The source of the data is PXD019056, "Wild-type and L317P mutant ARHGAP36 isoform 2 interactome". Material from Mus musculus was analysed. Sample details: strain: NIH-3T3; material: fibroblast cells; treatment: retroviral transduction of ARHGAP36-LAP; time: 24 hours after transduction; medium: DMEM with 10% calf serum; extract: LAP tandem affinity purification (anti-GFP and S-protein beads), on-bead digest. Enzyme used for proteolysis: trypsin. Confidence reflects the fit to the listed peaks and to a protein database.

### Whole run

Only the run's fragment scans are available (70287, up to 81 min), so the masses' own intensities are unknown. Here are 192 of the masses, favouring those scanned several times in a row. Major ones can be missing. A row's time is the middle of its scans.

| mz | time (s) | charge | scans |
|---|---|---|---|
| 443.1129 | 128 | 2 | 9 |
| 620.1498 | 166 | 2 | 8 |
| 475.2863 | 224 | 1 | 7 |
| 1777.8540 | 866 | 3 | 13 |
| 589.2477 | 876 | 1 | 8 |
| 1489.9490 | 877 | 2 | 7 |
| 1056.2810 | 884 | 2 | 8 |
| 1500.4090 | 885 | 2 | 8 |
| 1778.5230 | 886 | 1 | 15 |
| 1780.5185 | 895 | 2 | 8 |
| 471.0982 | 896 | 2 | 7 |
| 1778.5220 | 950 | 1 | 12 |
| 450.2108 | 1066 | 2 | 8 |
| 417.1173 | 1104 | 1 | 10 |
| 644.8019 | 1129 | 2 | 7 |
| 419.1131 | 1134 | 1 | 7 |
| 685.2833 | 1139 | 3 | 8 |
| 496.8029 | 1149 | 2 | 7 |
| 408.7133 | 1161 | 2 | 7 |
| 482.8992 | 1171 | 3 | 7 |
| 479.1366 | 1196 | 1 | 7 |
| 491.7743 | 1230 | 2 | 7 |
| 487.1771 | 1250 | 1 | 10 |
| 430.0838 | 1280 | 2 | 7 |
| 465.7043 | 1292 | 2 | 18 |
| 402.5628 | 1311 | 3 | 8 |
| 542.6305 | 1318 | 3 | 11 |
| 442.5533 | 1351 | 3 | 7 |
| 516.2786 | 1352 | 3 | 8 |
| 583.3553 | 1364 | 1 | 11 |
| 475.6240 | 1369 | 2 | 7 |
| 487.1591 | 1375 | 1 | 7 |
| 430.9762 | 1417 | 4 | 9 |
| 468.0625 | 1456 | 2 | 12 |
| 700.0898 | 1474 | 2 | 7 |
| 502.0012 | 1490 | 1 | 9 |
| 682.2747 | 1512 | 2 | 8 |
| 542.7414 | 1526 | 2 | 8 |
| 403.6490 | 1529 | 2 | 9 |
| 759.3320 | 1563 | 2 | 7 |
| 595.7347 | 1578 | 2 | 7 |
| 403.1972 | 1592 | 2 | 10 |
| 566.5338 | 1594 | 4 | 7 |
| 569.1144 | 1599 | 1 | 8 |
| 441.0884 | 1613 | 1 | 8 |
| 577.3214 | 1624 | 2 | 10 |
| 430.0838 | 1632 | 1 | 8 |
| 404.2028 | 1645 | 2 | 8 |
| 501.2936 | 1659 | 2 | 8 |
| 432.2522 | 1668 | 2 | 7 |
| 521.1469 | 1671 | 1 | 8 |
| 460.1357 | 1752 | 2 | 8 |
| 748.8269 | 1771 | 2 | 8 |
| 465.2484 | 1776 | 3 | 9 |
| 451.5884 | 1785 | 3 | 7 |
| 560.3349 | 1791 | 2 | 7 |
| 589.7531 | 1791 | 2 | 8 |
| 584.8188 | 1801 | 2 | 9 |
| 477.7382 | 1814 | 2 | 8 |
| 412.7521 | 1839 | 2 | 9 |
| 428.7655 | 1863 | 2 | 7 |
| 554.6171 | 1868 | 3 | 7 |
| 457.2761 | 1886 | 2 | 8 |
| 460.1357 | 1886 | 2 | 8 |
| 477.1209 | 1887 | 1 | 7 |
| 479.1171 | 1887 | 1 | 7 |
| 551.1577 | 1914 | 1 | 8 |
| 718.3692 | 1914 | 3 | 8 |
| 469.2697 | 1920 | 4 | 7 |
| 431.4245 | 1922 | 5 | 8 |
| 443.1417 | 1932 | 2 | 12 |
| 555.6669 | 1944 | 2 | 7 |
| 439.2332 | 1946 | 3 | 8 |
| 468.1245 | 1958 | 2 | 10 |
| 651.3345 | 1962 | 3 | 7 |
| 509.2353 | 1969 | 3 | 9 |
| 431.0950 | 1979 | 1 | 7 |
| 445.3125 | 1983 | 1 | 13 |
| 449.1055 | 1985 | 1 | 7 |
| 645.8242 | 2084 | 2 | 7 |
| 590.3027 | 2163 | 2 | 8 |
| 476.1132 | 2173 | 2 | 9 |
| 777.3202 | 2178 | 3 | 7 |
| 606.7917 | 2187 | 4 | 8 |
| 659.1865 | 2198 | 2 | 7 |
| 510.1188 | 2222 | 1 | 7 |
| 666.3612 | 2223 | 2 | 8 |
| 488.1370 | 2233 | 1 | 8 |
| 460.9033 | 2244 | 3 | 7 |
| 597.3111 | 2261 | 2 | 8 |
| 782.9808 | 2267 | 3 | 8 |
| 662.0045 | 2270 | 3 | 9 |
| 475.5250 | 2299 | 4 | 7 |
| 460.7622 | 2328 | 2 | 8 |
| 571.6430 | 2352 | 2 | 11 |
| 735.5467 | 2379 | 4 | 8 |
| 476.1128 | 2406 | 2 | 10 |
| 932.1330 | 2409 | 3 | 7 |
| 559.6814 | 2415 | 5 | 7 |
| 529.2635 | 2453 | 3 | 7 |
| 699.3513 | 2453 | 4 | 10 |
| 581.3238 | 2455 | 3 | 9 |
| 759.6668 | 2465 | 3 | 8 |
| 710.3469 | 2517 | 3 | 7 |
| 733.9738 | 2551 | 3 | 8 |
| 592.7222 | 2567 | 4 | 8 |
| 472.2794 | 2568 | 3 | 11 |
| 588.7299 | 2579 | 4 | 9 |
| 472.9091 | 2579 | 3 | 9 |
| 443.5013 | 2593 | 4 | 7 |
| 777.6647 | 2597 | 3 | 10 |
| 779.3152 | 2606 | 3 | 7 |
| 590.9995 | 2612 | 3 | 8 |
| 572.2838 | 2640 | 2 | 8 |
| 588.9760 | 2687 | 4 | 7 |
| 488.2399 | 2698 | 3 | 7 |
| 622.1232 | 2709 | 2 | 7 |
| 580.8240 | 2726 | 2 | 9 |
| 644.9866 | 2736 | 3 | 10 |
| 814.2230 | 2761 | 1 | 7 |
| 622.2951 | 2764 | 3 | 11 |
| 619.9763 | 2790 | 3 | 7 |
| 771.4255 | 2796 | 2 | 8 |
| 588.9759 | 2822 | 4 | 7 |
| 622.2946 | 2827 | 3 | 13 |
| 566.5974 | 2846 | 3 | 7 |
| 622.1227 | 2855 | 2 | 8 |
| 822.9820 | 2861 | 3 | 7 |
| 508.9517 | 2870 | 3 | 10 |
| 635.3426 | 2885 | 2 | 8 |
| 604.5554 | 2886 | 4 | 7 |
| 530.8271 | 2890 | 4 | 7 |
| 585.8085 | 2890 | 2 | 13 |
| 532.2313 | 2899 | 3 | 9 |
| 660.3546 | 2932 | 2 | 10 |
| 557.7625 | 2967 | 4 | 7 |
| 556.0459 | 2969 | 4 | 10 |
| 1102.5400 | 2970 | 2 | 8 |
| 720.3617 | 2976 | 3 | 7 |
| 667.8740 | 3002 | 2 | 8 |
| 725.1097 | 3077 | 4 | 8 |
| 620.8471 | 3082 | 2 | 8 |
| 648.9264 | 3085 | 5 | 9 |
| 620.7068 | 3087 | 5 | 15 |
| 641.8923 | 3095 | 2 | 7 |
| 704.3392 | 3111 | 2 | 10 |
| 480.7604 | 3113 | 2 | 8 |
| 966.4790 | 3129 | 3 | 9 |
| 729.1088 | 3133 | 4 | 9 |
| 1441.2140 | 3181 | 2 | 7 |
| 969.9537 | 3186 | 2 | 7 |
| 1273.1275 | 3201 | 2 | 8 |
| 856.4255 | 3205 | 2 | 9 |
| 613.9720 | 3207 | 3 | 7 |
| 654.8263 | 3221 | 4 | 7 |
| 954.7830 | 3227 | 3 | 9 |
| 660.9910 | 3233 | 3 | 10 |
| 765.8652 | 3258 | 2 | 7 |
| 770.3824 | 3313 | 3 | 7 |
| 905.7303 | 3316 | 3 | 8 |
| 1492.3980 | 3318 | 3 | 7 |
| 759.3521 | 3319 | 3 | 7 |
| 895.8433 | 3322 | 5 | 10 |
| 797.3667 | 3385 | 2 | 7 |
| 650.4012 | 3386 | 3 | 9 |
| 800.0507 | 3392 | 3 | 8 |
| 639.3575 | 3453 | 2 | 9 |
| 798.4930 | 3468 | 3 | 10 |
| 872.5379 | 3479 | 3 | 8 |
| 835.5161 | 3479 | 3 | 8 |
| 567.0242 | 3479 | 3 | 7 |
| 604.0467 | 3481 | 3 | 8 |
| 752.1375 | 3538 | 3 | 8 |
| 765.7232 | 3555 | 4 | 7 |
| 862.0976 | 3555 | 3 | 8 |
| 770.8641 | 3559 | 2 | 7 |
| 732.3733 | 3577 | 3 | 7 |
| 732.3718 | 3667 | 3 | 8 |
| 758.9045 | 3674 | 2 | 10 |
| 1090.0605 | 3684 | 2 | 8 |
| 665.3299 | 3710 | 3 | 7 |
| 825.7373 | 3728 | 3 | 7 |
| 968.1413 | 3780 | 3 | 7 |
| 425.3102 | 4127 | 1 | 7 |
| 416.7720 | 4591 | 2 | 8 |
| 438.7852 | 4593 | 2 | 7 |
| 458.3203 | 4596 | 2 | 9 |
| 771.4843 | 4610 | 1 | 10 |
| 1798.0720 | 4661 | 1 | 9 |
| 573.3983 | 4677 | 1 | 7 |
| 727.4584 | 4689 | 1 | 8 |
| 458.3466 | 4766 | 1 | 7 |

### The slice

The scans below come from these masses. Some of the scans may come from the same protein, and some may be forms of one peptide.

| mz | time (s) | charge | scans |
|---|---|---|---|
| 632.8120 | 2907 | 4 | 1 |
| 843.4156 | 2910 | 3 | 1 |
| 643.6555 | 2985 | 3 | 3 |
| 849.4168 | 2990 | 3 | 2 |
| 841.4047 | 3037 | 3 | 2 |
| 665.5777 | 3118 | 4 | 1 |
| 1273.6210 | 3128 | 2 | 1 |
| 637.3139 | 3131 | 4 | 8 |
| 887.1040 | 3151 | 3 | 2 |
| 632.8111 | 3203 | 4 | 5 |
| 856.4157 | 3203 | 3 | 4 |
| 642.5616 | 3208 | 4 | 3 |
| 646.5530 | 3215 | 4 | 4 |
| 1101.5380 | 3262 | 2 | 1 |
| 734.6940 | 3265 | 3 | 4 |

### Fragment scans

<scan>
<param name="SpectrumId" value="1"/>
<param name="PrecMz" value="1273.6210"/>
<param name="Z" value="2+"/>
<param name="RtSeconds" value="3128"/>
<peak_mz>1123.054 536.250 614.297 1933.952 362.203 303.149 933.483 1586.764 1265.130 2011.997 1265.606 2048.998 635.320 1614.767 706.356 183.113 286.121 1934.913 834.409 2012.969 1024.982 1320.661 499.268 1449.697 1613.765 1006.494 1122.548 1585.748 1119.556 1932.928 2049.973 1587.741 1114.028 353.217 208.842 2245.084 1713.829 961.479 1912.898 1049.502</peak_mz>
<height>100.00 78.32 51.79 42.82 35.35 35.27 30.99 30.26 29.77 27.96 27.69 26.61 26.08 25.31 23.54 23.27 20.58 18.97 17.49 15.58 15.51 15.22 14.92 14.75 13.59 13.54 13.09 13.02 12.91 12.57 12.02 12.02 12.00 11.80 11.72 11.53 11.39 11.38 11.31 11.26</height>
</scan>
Candidate peptides:
1. C(+71.04)KPVN(+0.98)TFVHESLADVQAVC(+71.04)SQK | 98%
Source protein: Ribonuclease pancreatic (RNASE1, P61823, Bos taurus), a common contaminant
Interpreted peaks:
286.121,b2-NH3
303.149,b2
362.203,y3
499.268,b4
536.250,y4
614.297,b5
635.320,y5
706.356,y6
834.409,y7
933.483,y8
961.479,b8
1114.028,y20-NH3²⁺
1119.556,y10
1122.548,y20²⁺
1585.748,y14
1613.765,b14
1614.767,b14 13C
1932.928,y17

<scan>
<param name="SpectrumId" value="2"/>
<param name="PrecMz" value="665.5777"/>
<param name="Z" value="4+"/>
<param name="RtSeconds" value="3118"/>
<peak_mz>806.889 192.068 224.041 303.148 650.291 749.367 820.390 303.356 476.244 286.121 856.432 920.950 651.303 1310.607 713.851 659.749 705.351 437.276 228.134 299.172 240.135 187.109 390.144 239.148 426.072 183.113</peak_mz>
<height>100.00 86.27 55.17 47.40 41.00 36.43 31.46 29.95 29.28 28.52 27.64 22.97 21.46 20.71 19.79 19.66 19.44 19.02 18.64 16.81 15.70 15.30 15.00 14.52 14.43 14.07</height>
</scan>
Candidate peptides:
1. C(+71.04)KPVNTFVHESLADVQAVC(+71.04)SQKN | 90%
Source protein: Ribonuclease pancreatic (RNASE1, P61823, Bos taurus), a common contaminant
Interpreted peaks:
228.134,int VQ
286.121,b2-NH3
299.172,int VQA
303.148,b2
390.144,int C(+71.04)SQ
476.244,y4
650.291,y5
705.351,b12-NH3²⁺
713.851,b12²⁺
749.367,y6
806.889,b14²⁺
820.390,y7
856.432,b15²⁺

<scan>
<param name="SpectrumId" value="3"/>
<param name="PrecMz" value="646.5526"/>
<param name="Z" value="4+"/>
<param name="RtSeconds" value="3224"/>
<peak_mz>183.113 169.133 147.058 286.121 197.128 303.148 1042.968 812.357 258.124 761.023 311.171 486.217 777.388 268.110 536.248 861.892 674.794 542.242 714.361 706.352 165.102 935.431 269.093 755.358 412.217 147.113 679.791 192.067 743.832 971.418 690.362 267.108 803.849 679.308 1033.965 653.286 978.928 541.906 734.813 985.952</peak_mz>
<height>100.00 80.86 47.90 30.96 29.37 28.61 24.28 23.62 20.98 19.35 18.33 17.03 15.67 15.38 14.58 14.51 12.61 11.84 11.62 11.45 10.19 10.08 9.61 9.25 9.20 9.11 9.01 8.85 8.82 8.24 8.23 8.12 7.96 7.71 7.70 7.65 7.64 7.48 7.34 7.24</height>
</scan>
Candidate peptides: unassigned

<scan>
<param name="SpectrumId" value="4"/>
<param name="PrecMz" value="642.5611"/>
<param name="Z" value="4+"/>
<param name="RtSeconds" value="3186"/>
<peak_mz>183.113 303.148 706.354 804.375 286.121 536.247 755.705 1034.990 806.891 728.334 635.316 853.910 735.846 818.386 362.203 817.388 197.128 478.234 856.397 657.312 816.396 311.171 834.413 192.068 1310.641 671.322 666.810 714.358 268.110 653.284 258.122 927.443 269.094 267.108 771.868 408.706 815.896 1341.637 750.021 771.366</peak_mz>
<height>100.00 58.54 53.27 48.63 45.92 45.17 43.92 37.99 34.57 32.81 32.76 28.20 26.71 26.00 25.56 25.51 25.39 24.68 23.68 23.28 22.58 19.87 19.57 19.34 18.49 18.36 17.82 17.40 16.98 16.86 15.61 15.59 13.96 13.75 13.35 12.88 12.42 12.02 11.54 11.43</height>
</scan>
Candidate peptides: no confident match

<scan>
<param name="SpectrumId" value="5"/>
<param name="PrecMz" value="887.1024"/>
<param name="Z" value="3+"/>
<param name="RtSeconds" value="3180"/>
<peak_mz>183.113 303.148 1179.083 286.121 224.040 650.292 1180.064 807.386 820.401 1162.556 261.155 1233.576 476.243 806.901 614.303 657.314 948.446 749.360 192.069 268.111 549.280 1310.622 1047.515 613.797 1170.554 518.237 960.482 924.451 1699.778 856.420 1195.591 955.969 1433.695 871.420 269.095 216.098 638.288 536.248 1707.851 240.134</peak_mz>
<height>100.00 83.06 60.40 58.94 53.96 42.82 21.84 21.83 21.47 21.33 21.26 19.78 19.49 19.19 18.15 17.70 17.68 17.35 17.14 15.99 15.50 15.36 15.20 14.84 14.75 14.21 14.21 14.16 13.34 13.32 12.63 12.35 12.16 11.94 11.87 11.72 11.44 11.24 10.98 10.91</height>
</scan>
The same neutral mass as scan 2, in a different charge state. The peaks in common include scan 2's b2, b14²⁺, b15²⁺, y4, y5, y6 and y7.
Candidate peptides:
1. C(+71.04)KPVNTFVHESLADVQAVC(+71.04)SQKN | 99%
Source protein: Ribonuclease pancreatic (RNASE1, P61823, Bos taurus), a common contaminant
Interpreted peaks:
216.098,int NT
261.155,y2
286.121,b2-NH3
303.148,b2
476.243,y4
518.237,int C(+71.04)SQK
549.280,b9²⁺
613.797,b10²⁺
614.303,b10²⁺ 13C
650.292,y5
657.314,b11²⁺
749.360,y6
806.901,b14²⁺
820.401,y7
856.420,b15²⁺
948.446,y8
955.969,b17²⁺
960.482,b8
1047.515,y9
1162.556,y10
1170.554,y21-NH3²⁺
1179.083,y21²⁺
1233.576,y11
1433.695,y13
1699.778,y15

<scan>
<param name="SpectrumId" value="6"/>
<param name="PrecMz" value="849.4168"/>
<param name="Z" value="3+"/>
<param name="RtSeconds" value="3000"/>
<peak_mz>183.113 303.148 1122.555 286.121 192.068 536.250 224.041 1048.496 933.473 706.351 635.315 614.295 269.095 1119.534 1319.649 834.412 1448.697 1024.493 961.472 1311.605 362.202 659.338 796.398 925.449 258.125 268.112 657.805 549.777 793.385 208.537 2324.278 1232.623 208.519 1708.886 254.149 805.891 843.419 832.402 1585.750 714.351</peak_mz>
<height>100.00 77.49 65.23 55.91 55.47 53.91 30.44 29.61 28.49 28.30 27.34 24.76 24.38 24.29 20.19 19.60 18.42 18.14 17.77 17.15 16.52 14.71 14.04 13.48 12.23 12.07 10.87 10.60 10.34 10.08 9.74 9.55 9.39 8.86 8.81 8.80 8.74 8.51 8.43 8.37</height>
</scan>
The same neutral mass as scan 1, in a different charge state, but 2 min earlier. Shared peaks include that scan's y4, y5, y6, y7, y8, y10, y14 and y20²⁺.
Candidate peptides:
1. C(+71.04)KPVN(+0.98)TFVHESLADVQAVC(+71.04)SQK | 95%
Source protein: Ribonuclease pancreatic (RNASE1, P61823, Bos taurus), a common contaminant
Interpreted peaks:
286.121,b2-NH3
303.148,b2
362.202,y3
536.250,y4
549.777,b9²⁺
614.295,b5
635.315,y5
657.805,b11²⁺
659.338,int PVN(+0.98)TFV
706.351,y6
714.351,b12²⁺
793.385,y14²⁺
834.412,y7
843.419,precursor-H2O³⁺
933.473,y8
961.472,b8
1024.493,y18²⁺
1048.496,y9
1119.534,y10
1122.555,y20²⁺
1232.623,y11
1319.649,y12
1448.697,y13
1585.750,y14

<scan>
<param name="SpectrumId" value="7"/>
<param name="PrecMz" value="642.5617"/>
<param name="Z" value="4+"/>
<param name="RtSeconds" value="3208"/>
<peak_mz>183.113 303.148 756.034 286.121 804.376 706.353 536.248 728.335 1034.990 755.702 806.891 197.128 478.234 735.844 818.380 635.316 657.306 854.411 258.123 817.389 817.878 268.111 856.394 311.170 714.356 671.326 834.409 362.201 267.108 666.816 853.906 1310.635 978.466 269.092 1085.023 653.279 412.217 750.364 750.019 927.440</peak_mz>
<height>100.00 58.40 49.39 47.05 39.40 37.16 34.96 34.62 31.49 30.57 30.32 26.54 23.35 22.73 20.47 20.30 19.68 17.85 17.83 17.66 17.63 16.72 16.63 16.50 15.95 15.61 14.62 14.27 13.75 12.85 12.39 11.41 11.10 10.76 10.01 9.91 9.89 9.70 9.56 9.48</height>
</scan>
Relative to scan 6, this peptide measures about 20.99 Da heavier. The peaks in common include that scan's b2, y3, y4, y5, y6 and y7. Moved by the same mass, divided by the ion's charge: that scan's y18²⁺ to 1034.990.
Candidate peptides:
1. C(+71.04)KPVNTFVHESLADVQAVC(+71.04)SQK with a sodium ion in place of a proton (+21.982 Da) (unlocalised) | 90%
Source protein: Ribonuclease pancreatic (RNASE1, P61823, Bos taurus), a common contaminant
Interpreted peaks:
197.128,int PV
267.108,int HE
286.121,b2-NH3
303.148,b2
311.170,int PVN
362.201,y3
412.217,int PVNT
536.248,y4
635.316,y5
671.326,y12²⁺
706.353,y6
714.356,b6
735.844,y13²⁺
755.702,y20³⁺
756.034,y20³⁺ 13C
804.376,y14²⁺
817.389,y7-NH3
817.878,b14²⁺
818.380,b14²⁺ 13C
834.409,y7
853.906,y15²⁺
854.411,y15²⁺ 13C
927.440,y16²⁺
1034.990,y18²⁺

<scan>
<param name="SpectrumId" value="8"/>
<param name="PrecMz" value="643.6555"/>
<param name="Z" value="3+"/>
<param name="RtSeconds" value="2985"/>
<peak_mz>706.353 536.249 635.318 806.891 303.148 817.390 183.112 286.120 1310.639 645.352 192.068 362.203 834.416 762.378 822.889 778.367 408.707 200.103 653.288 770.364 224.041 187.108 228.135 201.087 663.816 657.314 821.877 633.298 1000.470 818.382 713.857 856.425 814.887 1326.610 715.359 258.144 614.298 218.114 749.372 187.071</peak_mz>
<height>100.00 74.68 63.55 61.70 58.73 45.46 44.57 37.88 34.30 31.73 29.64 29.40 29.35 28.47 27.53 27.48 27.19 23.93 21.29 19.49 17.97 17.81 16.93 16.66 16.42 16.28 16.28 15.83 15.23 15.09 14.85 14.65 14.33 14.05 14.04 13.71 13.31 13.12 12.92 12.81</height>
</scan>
Relative to scan 2, the neutral mass is about 730.34 Da lighter. Recurring here: that scan's b2, b12²⁺, b14²⁺ and b15²⁺.
Candidate peptides:
1. C(+71.04)KPVNTFVHESLADVQA | 90%
Source protein: Ribonuclease pancreatic (RNASE1, P61823, Bos taurus), a common contaminant
Interpreted peaks:
200.103,y2-H2O
201.087,y2-NH3
218.114,y2
286.120,b2-NH3
303.148,b2
657.314,b11²⁺
713.857,b12²⁺
749.372,b13²⁺
806.891,b14²⁺
856.425,b15²⁺

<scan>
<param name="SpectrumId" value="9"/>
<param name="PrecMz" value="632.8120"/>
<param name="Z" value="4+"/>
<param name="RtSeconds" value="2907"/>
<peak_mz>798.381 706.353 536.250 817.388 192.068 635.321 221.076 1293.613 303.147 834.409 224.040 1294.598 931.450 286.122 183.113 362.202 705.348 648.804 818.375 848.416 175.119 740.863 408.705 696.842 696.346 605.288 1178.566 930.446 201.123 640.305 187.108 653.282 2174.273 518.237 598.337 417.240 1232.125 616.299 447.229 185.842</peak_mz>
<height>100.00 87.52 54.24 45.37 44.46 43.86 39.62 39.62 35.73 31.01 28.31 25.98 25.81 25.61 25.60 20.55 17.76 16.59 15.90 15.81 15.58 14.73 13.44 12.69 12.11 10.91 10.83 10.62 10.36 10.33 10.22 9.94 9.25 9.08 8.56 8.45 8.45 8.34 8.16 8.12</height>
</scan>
Candidate peptides:
1. C(+71.04)KPVN(-17.03)TFVHESLADVQAVC(+71.04)SQK | 30%
Source protein: Ribonuclease pancreatic (RNASE1, P61823, Bos taurus), a common contaminant, if the peptide is right
Interpreted peaks:
183.113,int SL-H2O
201.123,int SL
286.122,b2-NH3
303.147,b2
362.202,y3
408.705,y7-H2O²⁺
518.237,y4-H2O
536.250,y4
605.288,b10²⁺
635.321,y5
648.804,b11²⁺
696.346,b12-H2O²⁺
696.842,b12-H2O²⁺ 13C
705.348,b12²⁺
706.353,y6
740.863,b13²⁺
798.381,b14²⁺
817.388,y7-NH3
834.409,y7

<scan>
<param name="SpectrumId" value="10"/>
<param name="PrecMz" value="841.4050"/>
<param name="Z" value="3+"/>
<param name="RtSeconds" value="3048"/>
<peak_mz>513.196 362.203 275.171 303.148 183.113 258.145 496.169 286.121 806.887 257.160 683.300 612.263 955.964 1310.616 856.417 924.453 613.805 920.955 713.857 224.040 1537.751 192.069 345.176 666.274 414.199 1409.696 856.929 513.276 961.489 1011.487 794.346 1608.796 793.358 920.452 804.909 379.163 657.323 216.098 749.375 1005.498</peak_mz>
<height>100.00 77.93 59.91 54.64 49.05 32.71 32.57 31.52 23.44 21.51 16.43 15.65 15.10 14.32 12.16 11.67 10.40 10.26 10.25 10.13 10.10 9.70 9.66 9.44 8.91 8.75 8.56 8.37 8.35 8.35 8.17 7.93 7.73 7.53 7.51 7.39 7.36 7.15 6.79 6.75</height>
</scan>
Compared with scan 2, this peptide measures about 137.09 Da lighter. Recurring here: that scan's b2, b12²⁺, b14²⁺ and b15²⁺. Moved by the same mass: that scan's y5 to 513.196 (y4 here), y6 to 612.263 (y5 here), y7 to 683.300 (y6 here).
Candidate peptides:
1. C(+71.04)KPVNTFVHESLADVQAVC(+47.98)SQK | 90%
Source protein: Ribonuclease pancreatic (RNASE1, P61823, Bos taurus), a common contaminant
Interpreted peaks:
216.098,int NT
257.160,y2-H2O
258.145,y2-NH3
275.171,y2
286.121,b2-NH3
303.148,b2
345.176,y3-NH3
362.203,y3
414.199,int ADVQ
496.169,y4-NH3
513.196,y4
612.263,y5
613.805,b10²⁺
657.323,b11²⁺
666.274,y6-NH3
683.300,y6
713.857,b12²⁺
749.375,b13²⁺
793.358,y7-H2O
806.887,b14²⁺
856.417,b15²⁺
920.452,b16²⁺
920.955,b16²⁺ 13C
955.964,b17²⁺
1005.498,b18²⁺
1409.696,b12-NH3

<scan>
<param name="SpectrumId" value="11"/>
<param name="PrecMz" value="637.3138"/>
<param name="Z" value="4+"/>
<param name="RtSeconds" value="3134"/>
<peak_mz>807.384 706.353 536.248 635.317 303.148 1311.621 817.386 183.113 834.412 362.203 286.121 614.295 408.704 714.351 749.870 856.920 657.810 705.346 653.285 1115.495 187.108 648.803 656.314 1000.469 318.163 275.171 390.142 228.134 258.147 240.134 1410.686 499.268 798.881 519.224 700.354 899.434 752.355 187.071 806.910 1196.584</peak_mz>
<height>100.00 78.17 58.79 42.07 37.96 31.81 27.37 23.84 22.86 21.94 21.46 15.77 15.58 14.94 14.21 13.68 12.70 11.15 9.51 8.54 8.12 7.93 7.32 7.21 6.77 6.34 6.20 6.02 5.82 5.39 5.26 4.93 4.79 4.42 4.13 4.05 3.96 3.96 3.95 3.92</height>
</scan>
The same neutral mass as scan 1, in a different charge state and at about the same time. Recurring here: that scan's b2, b4, b5, y3, y4, y5, y6 and y7.
Candidate peptides:
1. C(+71.04)KPVN(+0.98)TFVHESLADVQAVC(+71.04)SQK | 95%
Source protein: Ribonuclease pancreatic (RNASE1, P61823, Bos taurus), a common contaminant
Interpreted peaks:
187.071,int AD
228.134,int VQ
258.147,y2-NH3
275.171,y2
286.121,b2-NH3
303.148,b2
318.163,y5²⁺
362.203,y3
390.142,int C(+71.04)SQ
408.704,y7-H2O²⁺
499.268,b4
519.224,y4-NH3
536.248,y4
614.295,b5
635.317,y5
648.803,b11-H2O²⁺
657.810,b11²⁺
705.346,b12-H2O²⁺
706.353,y6
714.351,b12²⁺
749.870,b13²⁺
807.384,b14²⁺
817.386,y7-NH3
834.412,y7
856.920,b15²⁺

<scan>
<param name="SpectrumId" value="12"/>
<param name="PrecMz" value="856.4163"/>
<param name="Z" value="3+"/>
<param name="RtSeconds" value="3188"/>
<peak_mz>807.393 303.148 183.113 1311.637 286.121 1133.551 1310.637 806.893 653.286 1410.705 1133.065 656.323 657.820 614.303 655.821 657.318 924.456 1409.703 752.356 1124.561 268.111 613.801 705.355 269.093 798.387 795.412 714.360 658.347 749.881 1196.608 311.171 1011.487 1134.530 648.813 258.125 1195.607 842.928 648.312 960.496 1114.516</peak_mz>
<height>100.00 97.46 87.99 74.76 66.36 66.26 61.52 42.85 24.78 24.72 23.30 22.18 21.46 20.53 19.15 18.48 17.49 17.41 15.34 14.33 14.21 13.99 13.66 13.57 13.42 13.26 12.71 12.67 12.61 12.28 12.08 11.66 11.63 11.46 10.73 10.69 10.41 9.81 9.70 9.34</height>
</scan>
Candidate peptides:
1. C(+71.04)KPVNTFVHESLADVQAVC(+71.04)SQK with a sodium ion in place of a proton (+21.982 Da) (unlocalised) | 40%
Source protein: Ribonuclease pancreatic (RNASE1, P61823, Bos taurus), a common contaminant, if the peptide is right
Interpreted peaks:
286.121,b2-NH3
303.148,b2
311.171,int PVN
613.801,b10²⁺
614.303,b10²⁺ 13C
648.312,b11-H2O²⁺
648.813,b11-H2O²⁺ 13C
657.318,b11²⁺
657.820,b11²⁺ 13C
714.360,b6
960.496,b8

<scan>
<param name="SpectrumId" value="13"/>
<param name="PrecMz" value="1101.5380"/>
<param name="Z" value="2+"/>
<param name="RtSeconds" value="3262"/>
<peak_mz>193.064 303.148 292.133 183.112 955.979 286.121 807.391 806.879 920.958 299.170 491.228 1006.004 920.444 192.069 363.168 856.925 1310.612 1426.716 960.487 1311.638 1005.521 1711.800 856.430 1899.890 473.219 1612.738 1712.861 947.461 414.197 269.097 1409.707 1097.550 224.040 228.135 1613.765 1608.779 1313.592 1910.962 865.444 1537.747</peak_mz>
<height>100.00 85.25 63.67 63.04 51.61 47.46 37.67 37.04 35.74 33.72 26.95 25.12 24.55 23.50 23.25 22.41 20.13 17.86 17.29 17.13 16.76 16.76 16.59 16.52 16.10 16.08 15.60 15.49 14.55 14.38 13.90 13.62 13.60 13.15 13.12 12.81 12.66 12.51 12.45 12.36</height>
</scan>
Compared with scan 8, the neutral mass is about 273.12 Da heavier. Shared peaks include that scan's b2, b14²⁺ and b15²⁺. Shifted by that mass: that scan's y2 to 491.228 (y4 here).
Candidate peptides:
1. C(+71.04)KPVNTFVHESLADVQAVC(+71.04) | 99%
Source protein: Ribonuclease pancreatic (RNASE1, P61823, Bos taurus), a common contaminant
Interpreted peaks:
193.064,y1
228.135,int VQ
286.121,b2-NH3
292.133,y2
299.170,int VQA
303.148,b2
363.168,y3
414.197,int ADVQ
473.219,y4-H2O
491.228,y4
806.879,b14²⁺
856.430,b15²⁺
856.925,b15²⁺ 13C
920.444,b16²⁺
947.461,b17-NH3²⁺
955.979,b17²⁺
960.487,b8
1005.521,b18²⁺
1006.004,y18-NH3²⁺
1097.550,b9
1409.707,b12-NH3
1426.716,b12
1899.890,y17
1910.962,b17

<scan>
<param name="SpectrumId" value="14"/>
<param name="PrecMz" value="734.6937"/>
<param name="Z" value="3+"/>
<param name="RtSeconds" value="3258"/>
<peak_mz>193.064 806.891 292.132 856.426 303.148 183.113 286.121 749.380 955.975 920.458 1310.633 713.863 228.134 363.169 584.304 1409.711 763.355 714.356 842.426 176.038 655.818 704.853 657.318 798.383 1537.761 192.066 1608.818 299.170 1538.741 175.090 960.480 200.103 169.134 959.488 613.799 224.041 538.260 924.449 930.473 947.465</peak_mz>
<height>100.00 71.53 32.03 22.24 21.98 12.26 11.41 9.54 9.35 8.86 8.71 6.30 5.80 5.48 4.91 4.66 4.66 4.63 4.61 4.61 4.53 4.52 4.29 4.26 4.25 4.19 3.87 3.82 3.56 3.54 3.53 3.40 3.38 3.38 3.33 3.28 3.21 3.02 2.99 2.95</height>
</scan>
The same neutral mass as scan 13, in a different charge state and at about the same time. The peaks in common include that scan's b2, b14²⁺, b15²⁺, b16²⁺, b17²⁺, y1, y2 and y3.
Candidate peptides:
1. C(+71.04)KPVNTFVHESLADVQAVC(+71.04) | 99%
Source protein: Ribonuclease pancreatic (RNASE1, P61823, Bos taurus), a common contaminant
Interpreted peaks:
193.064,y1
200.103,int QA
228.134,int VQ
286.121,b2-NH3
292.132,y2
299.170,int VQA
303.148,b2
363.169,y3
613.799,b10²⁺
657.318,b11²⁺
704.853,b12-H2O²⁺
713.863,b12²⁺
714.356,b6
749.380,b13²⁺
798.383,b14-NH3²⁺
806.891,b14²⁺
856.426,b15²⁺
920.458,b16²⁺
947.465,b17-NH3²⁺
955.975,b17²⁺

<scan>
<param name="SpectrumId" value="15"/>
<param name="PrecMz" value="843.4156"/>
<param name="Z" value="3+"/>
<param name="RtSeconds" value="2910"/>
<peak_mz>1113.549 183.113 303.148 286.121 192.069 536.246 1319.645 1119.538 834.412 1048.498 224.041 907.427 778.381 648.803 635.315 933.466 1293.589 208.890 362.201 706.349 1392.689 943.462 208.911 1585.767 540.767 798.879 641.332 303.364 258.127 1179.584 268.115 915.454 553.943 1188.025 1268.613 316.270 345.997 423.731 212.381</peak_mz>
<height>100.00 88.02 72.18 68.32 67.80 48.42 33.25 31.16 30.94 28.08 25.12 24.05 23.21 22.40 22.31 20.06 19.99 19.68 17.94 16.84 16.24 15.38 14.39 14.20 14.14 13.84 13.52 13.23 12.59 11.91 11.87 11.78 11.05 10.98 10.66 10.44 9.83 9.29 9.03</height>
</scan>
Compared with scan 11, this peptide measures about 18.00 Da lighter. The peaks in common include scan 11's b2, y3, y4, y5, y6 and y7. Moved by the same mass, divided by the ion's charge: that scan's b11²⁺ to 648.803.
Candidate peptides:
1. C(+71.04)KPVN(-17.03)TFVHESLADVQAVC(+71.04)SQK | 65%
Source protein: Ribonuclease pancreatic (RNASE1, P61823, Bos taurus), a common contaminant, if the peptide is right
Interpreted peaks:
286.121,b2-NH3
303.148,b2
362.201,y3
536.246,y4
540.767,b9²⁺
635.315,y5
648.803,b11²⁺
706.349,y6
834.412,y7
907.427,y16-H2O²⁺
915.454,y8-H2O
933.466,y8
943.462,b8
1048.498,y9
1113.549,y20²⁺
1119.538,y10
1319.645,y12
1585.767,y14

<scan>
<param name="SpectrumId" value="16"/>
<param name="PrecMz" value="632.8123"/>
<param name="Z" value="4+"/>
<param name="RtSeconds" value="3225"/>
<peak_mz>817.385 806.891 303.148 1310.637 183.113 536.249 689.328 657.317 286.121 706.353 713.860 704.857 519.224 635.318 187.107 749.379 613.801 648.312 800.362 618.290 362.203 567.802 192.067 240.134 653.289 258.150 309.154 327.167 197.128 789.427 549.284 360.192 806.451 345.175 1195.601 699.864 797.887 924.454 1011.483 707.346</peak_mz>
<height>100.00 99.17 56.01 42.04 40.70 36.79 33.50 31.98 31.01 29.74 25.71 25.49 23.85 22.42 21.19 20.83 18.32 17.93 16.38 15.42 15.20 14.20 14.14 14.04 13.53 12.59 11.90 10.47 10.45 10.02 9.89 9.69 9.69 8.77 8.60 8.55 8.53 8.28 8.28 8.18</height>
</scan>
Compared with scan 10, the neutral mass is about 6.03 Da heavier. The peaks in common include that scan's b2, b10²⁺, b11²⁺, b12²⁺, b13²⁺, b14²⁺ and y3.
Candidate peptides:
1. C(+71.04)KPVNTFVHESLADVQ(-17.03)AVC(+71.04)SQK | 65%
2. C(+71.04)KPVNTFVHESLADVQAVC(+71.04)SQ(-17.03)K | 5%
Source protein: Ribonuclease pancreatic (RNASE1, P61823, Bos taurus), a common contaminant, if the peptide is right
Interpreted peaks, assuming the first:
197.128,int PV
286.121,b2-NH3
303.148,b2
309.154,y5-H2O²⁺
345.175,y3-NH3
362.203,y3
519.224,y4-NH3
536.249,y4
549.284,b9²⁺
613.801,b10²⁺
618.290,y5-NH3
635.318,y5
648.312,b11-H2O²⁺
657.317,b11²⁺
689.328,y6-NH3
704.857,b12-H2O²⁺
706.353,y6
713.860,b12²⁺
749.379,b13²⁺
797.887,b14-H2O²⁺
800.362,y7-NH3
806.891,b14²⁺
817.385,y7

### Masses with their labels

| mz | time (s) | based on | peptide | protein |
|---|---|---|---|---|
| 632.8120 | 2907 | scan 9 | C(+71.04)KPVN(-17.03)TFVHESLADVQAVC(+71.04)SQK (only a guess) | RNASE1 of Bos taurus, a contaminant, if the peptide is right |
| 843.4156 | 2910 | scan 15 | C(+71.04)KPVN(-17.03)TFVHESLADVQAVC(+71.04)SQK (uncertain) | RNASE1 of Bos taurus, a contaminant, if the peptide is right |
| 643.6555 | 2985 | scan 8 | C(+71.04)KPVNTFVHESLADVQA | RNASE1 of Bos taurus, a contaminant |
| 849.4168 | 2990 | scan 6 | C(+71.04)KPVN(+0.98)TFVHESLADVQAVC(+71.04)SQK | RNASE1 of Bos taurus, a contaminant |
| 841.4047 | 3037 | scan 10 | C(+71.04)KPVNTFVHESLADVQAVC(+47.98)SQK | RNASE1 of Bos taurus, a contaminant |
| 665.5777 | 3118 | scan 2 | C(+71.04)KPVNTFVHESLADVQAVC(+71.04)SQKN | RNASE1 of Bos taurus, a contaminant |
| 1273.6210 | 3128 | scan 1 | C(+71.04)KPVN(+0.98)TFVHESLADVQAVC(+71.04)SQK | RNASE1 of Bos taurus, a contaminant |
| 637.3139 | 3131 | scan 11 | C(+71.04)KPVN(+0.98)TFVHESLADVQAVC(+71.04)SQK | RNASE1 of Bos taurus, a contaminant |
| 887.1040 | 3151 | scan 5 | C(+71.04)KPVNTFVHESLADVQAVC(+71.04)SQKN | RNASE1 of Bos taurus, a contaminant |
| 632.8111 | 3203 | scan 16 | C(+71.04)KPVNTFVHESLADVQ(-17.03)AVC(+71.04)SQK (uncertain) | RNASE1 of Bos taurus, a contaminant, if the peptide is right |
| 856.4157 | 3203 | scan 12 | C(+71.04)KPVNTFVHESLADVQAVC(+71.04)SQK with a sodium ion in place of a proton (+21.982 Da); the site is not settled (only a guess) | RNASE1 of Bos taurus, a contaminant, if the peptide is right |
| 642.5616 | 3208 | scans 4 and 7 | C(+71.04)KPVNTFVHESLADVQAVC(+71.04)SQK, carrying a sodium ion in place of a proton (+21.982 Da) at an undetermined site | RNASE1 of Bos taurus, a contaminant |
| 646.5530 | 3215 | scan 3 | no label | - |
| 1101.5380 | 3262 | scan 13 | C(+71.04)KPVNTFVHESLADVQAVC(+71.04) | RNASE1 of Bos taurus, a contaminant |
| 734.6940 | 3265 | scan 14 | C(+71.04)KPVNTFVHESLADVQAVC(+71.04) | RNASE1 of Bos taurus, a contaminant |

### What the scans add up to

- Scans 1, 2, 5, 6, 7, 8, 10, 11, 13 and 14: 4 peptides of Ribonuclease pancreatic (RNASE1, P61823, Bos taurus), a common contaminant. These scans cover residues 66-88 of its 150 residues. Scans 9, 12, 15 and 16 may belong here too.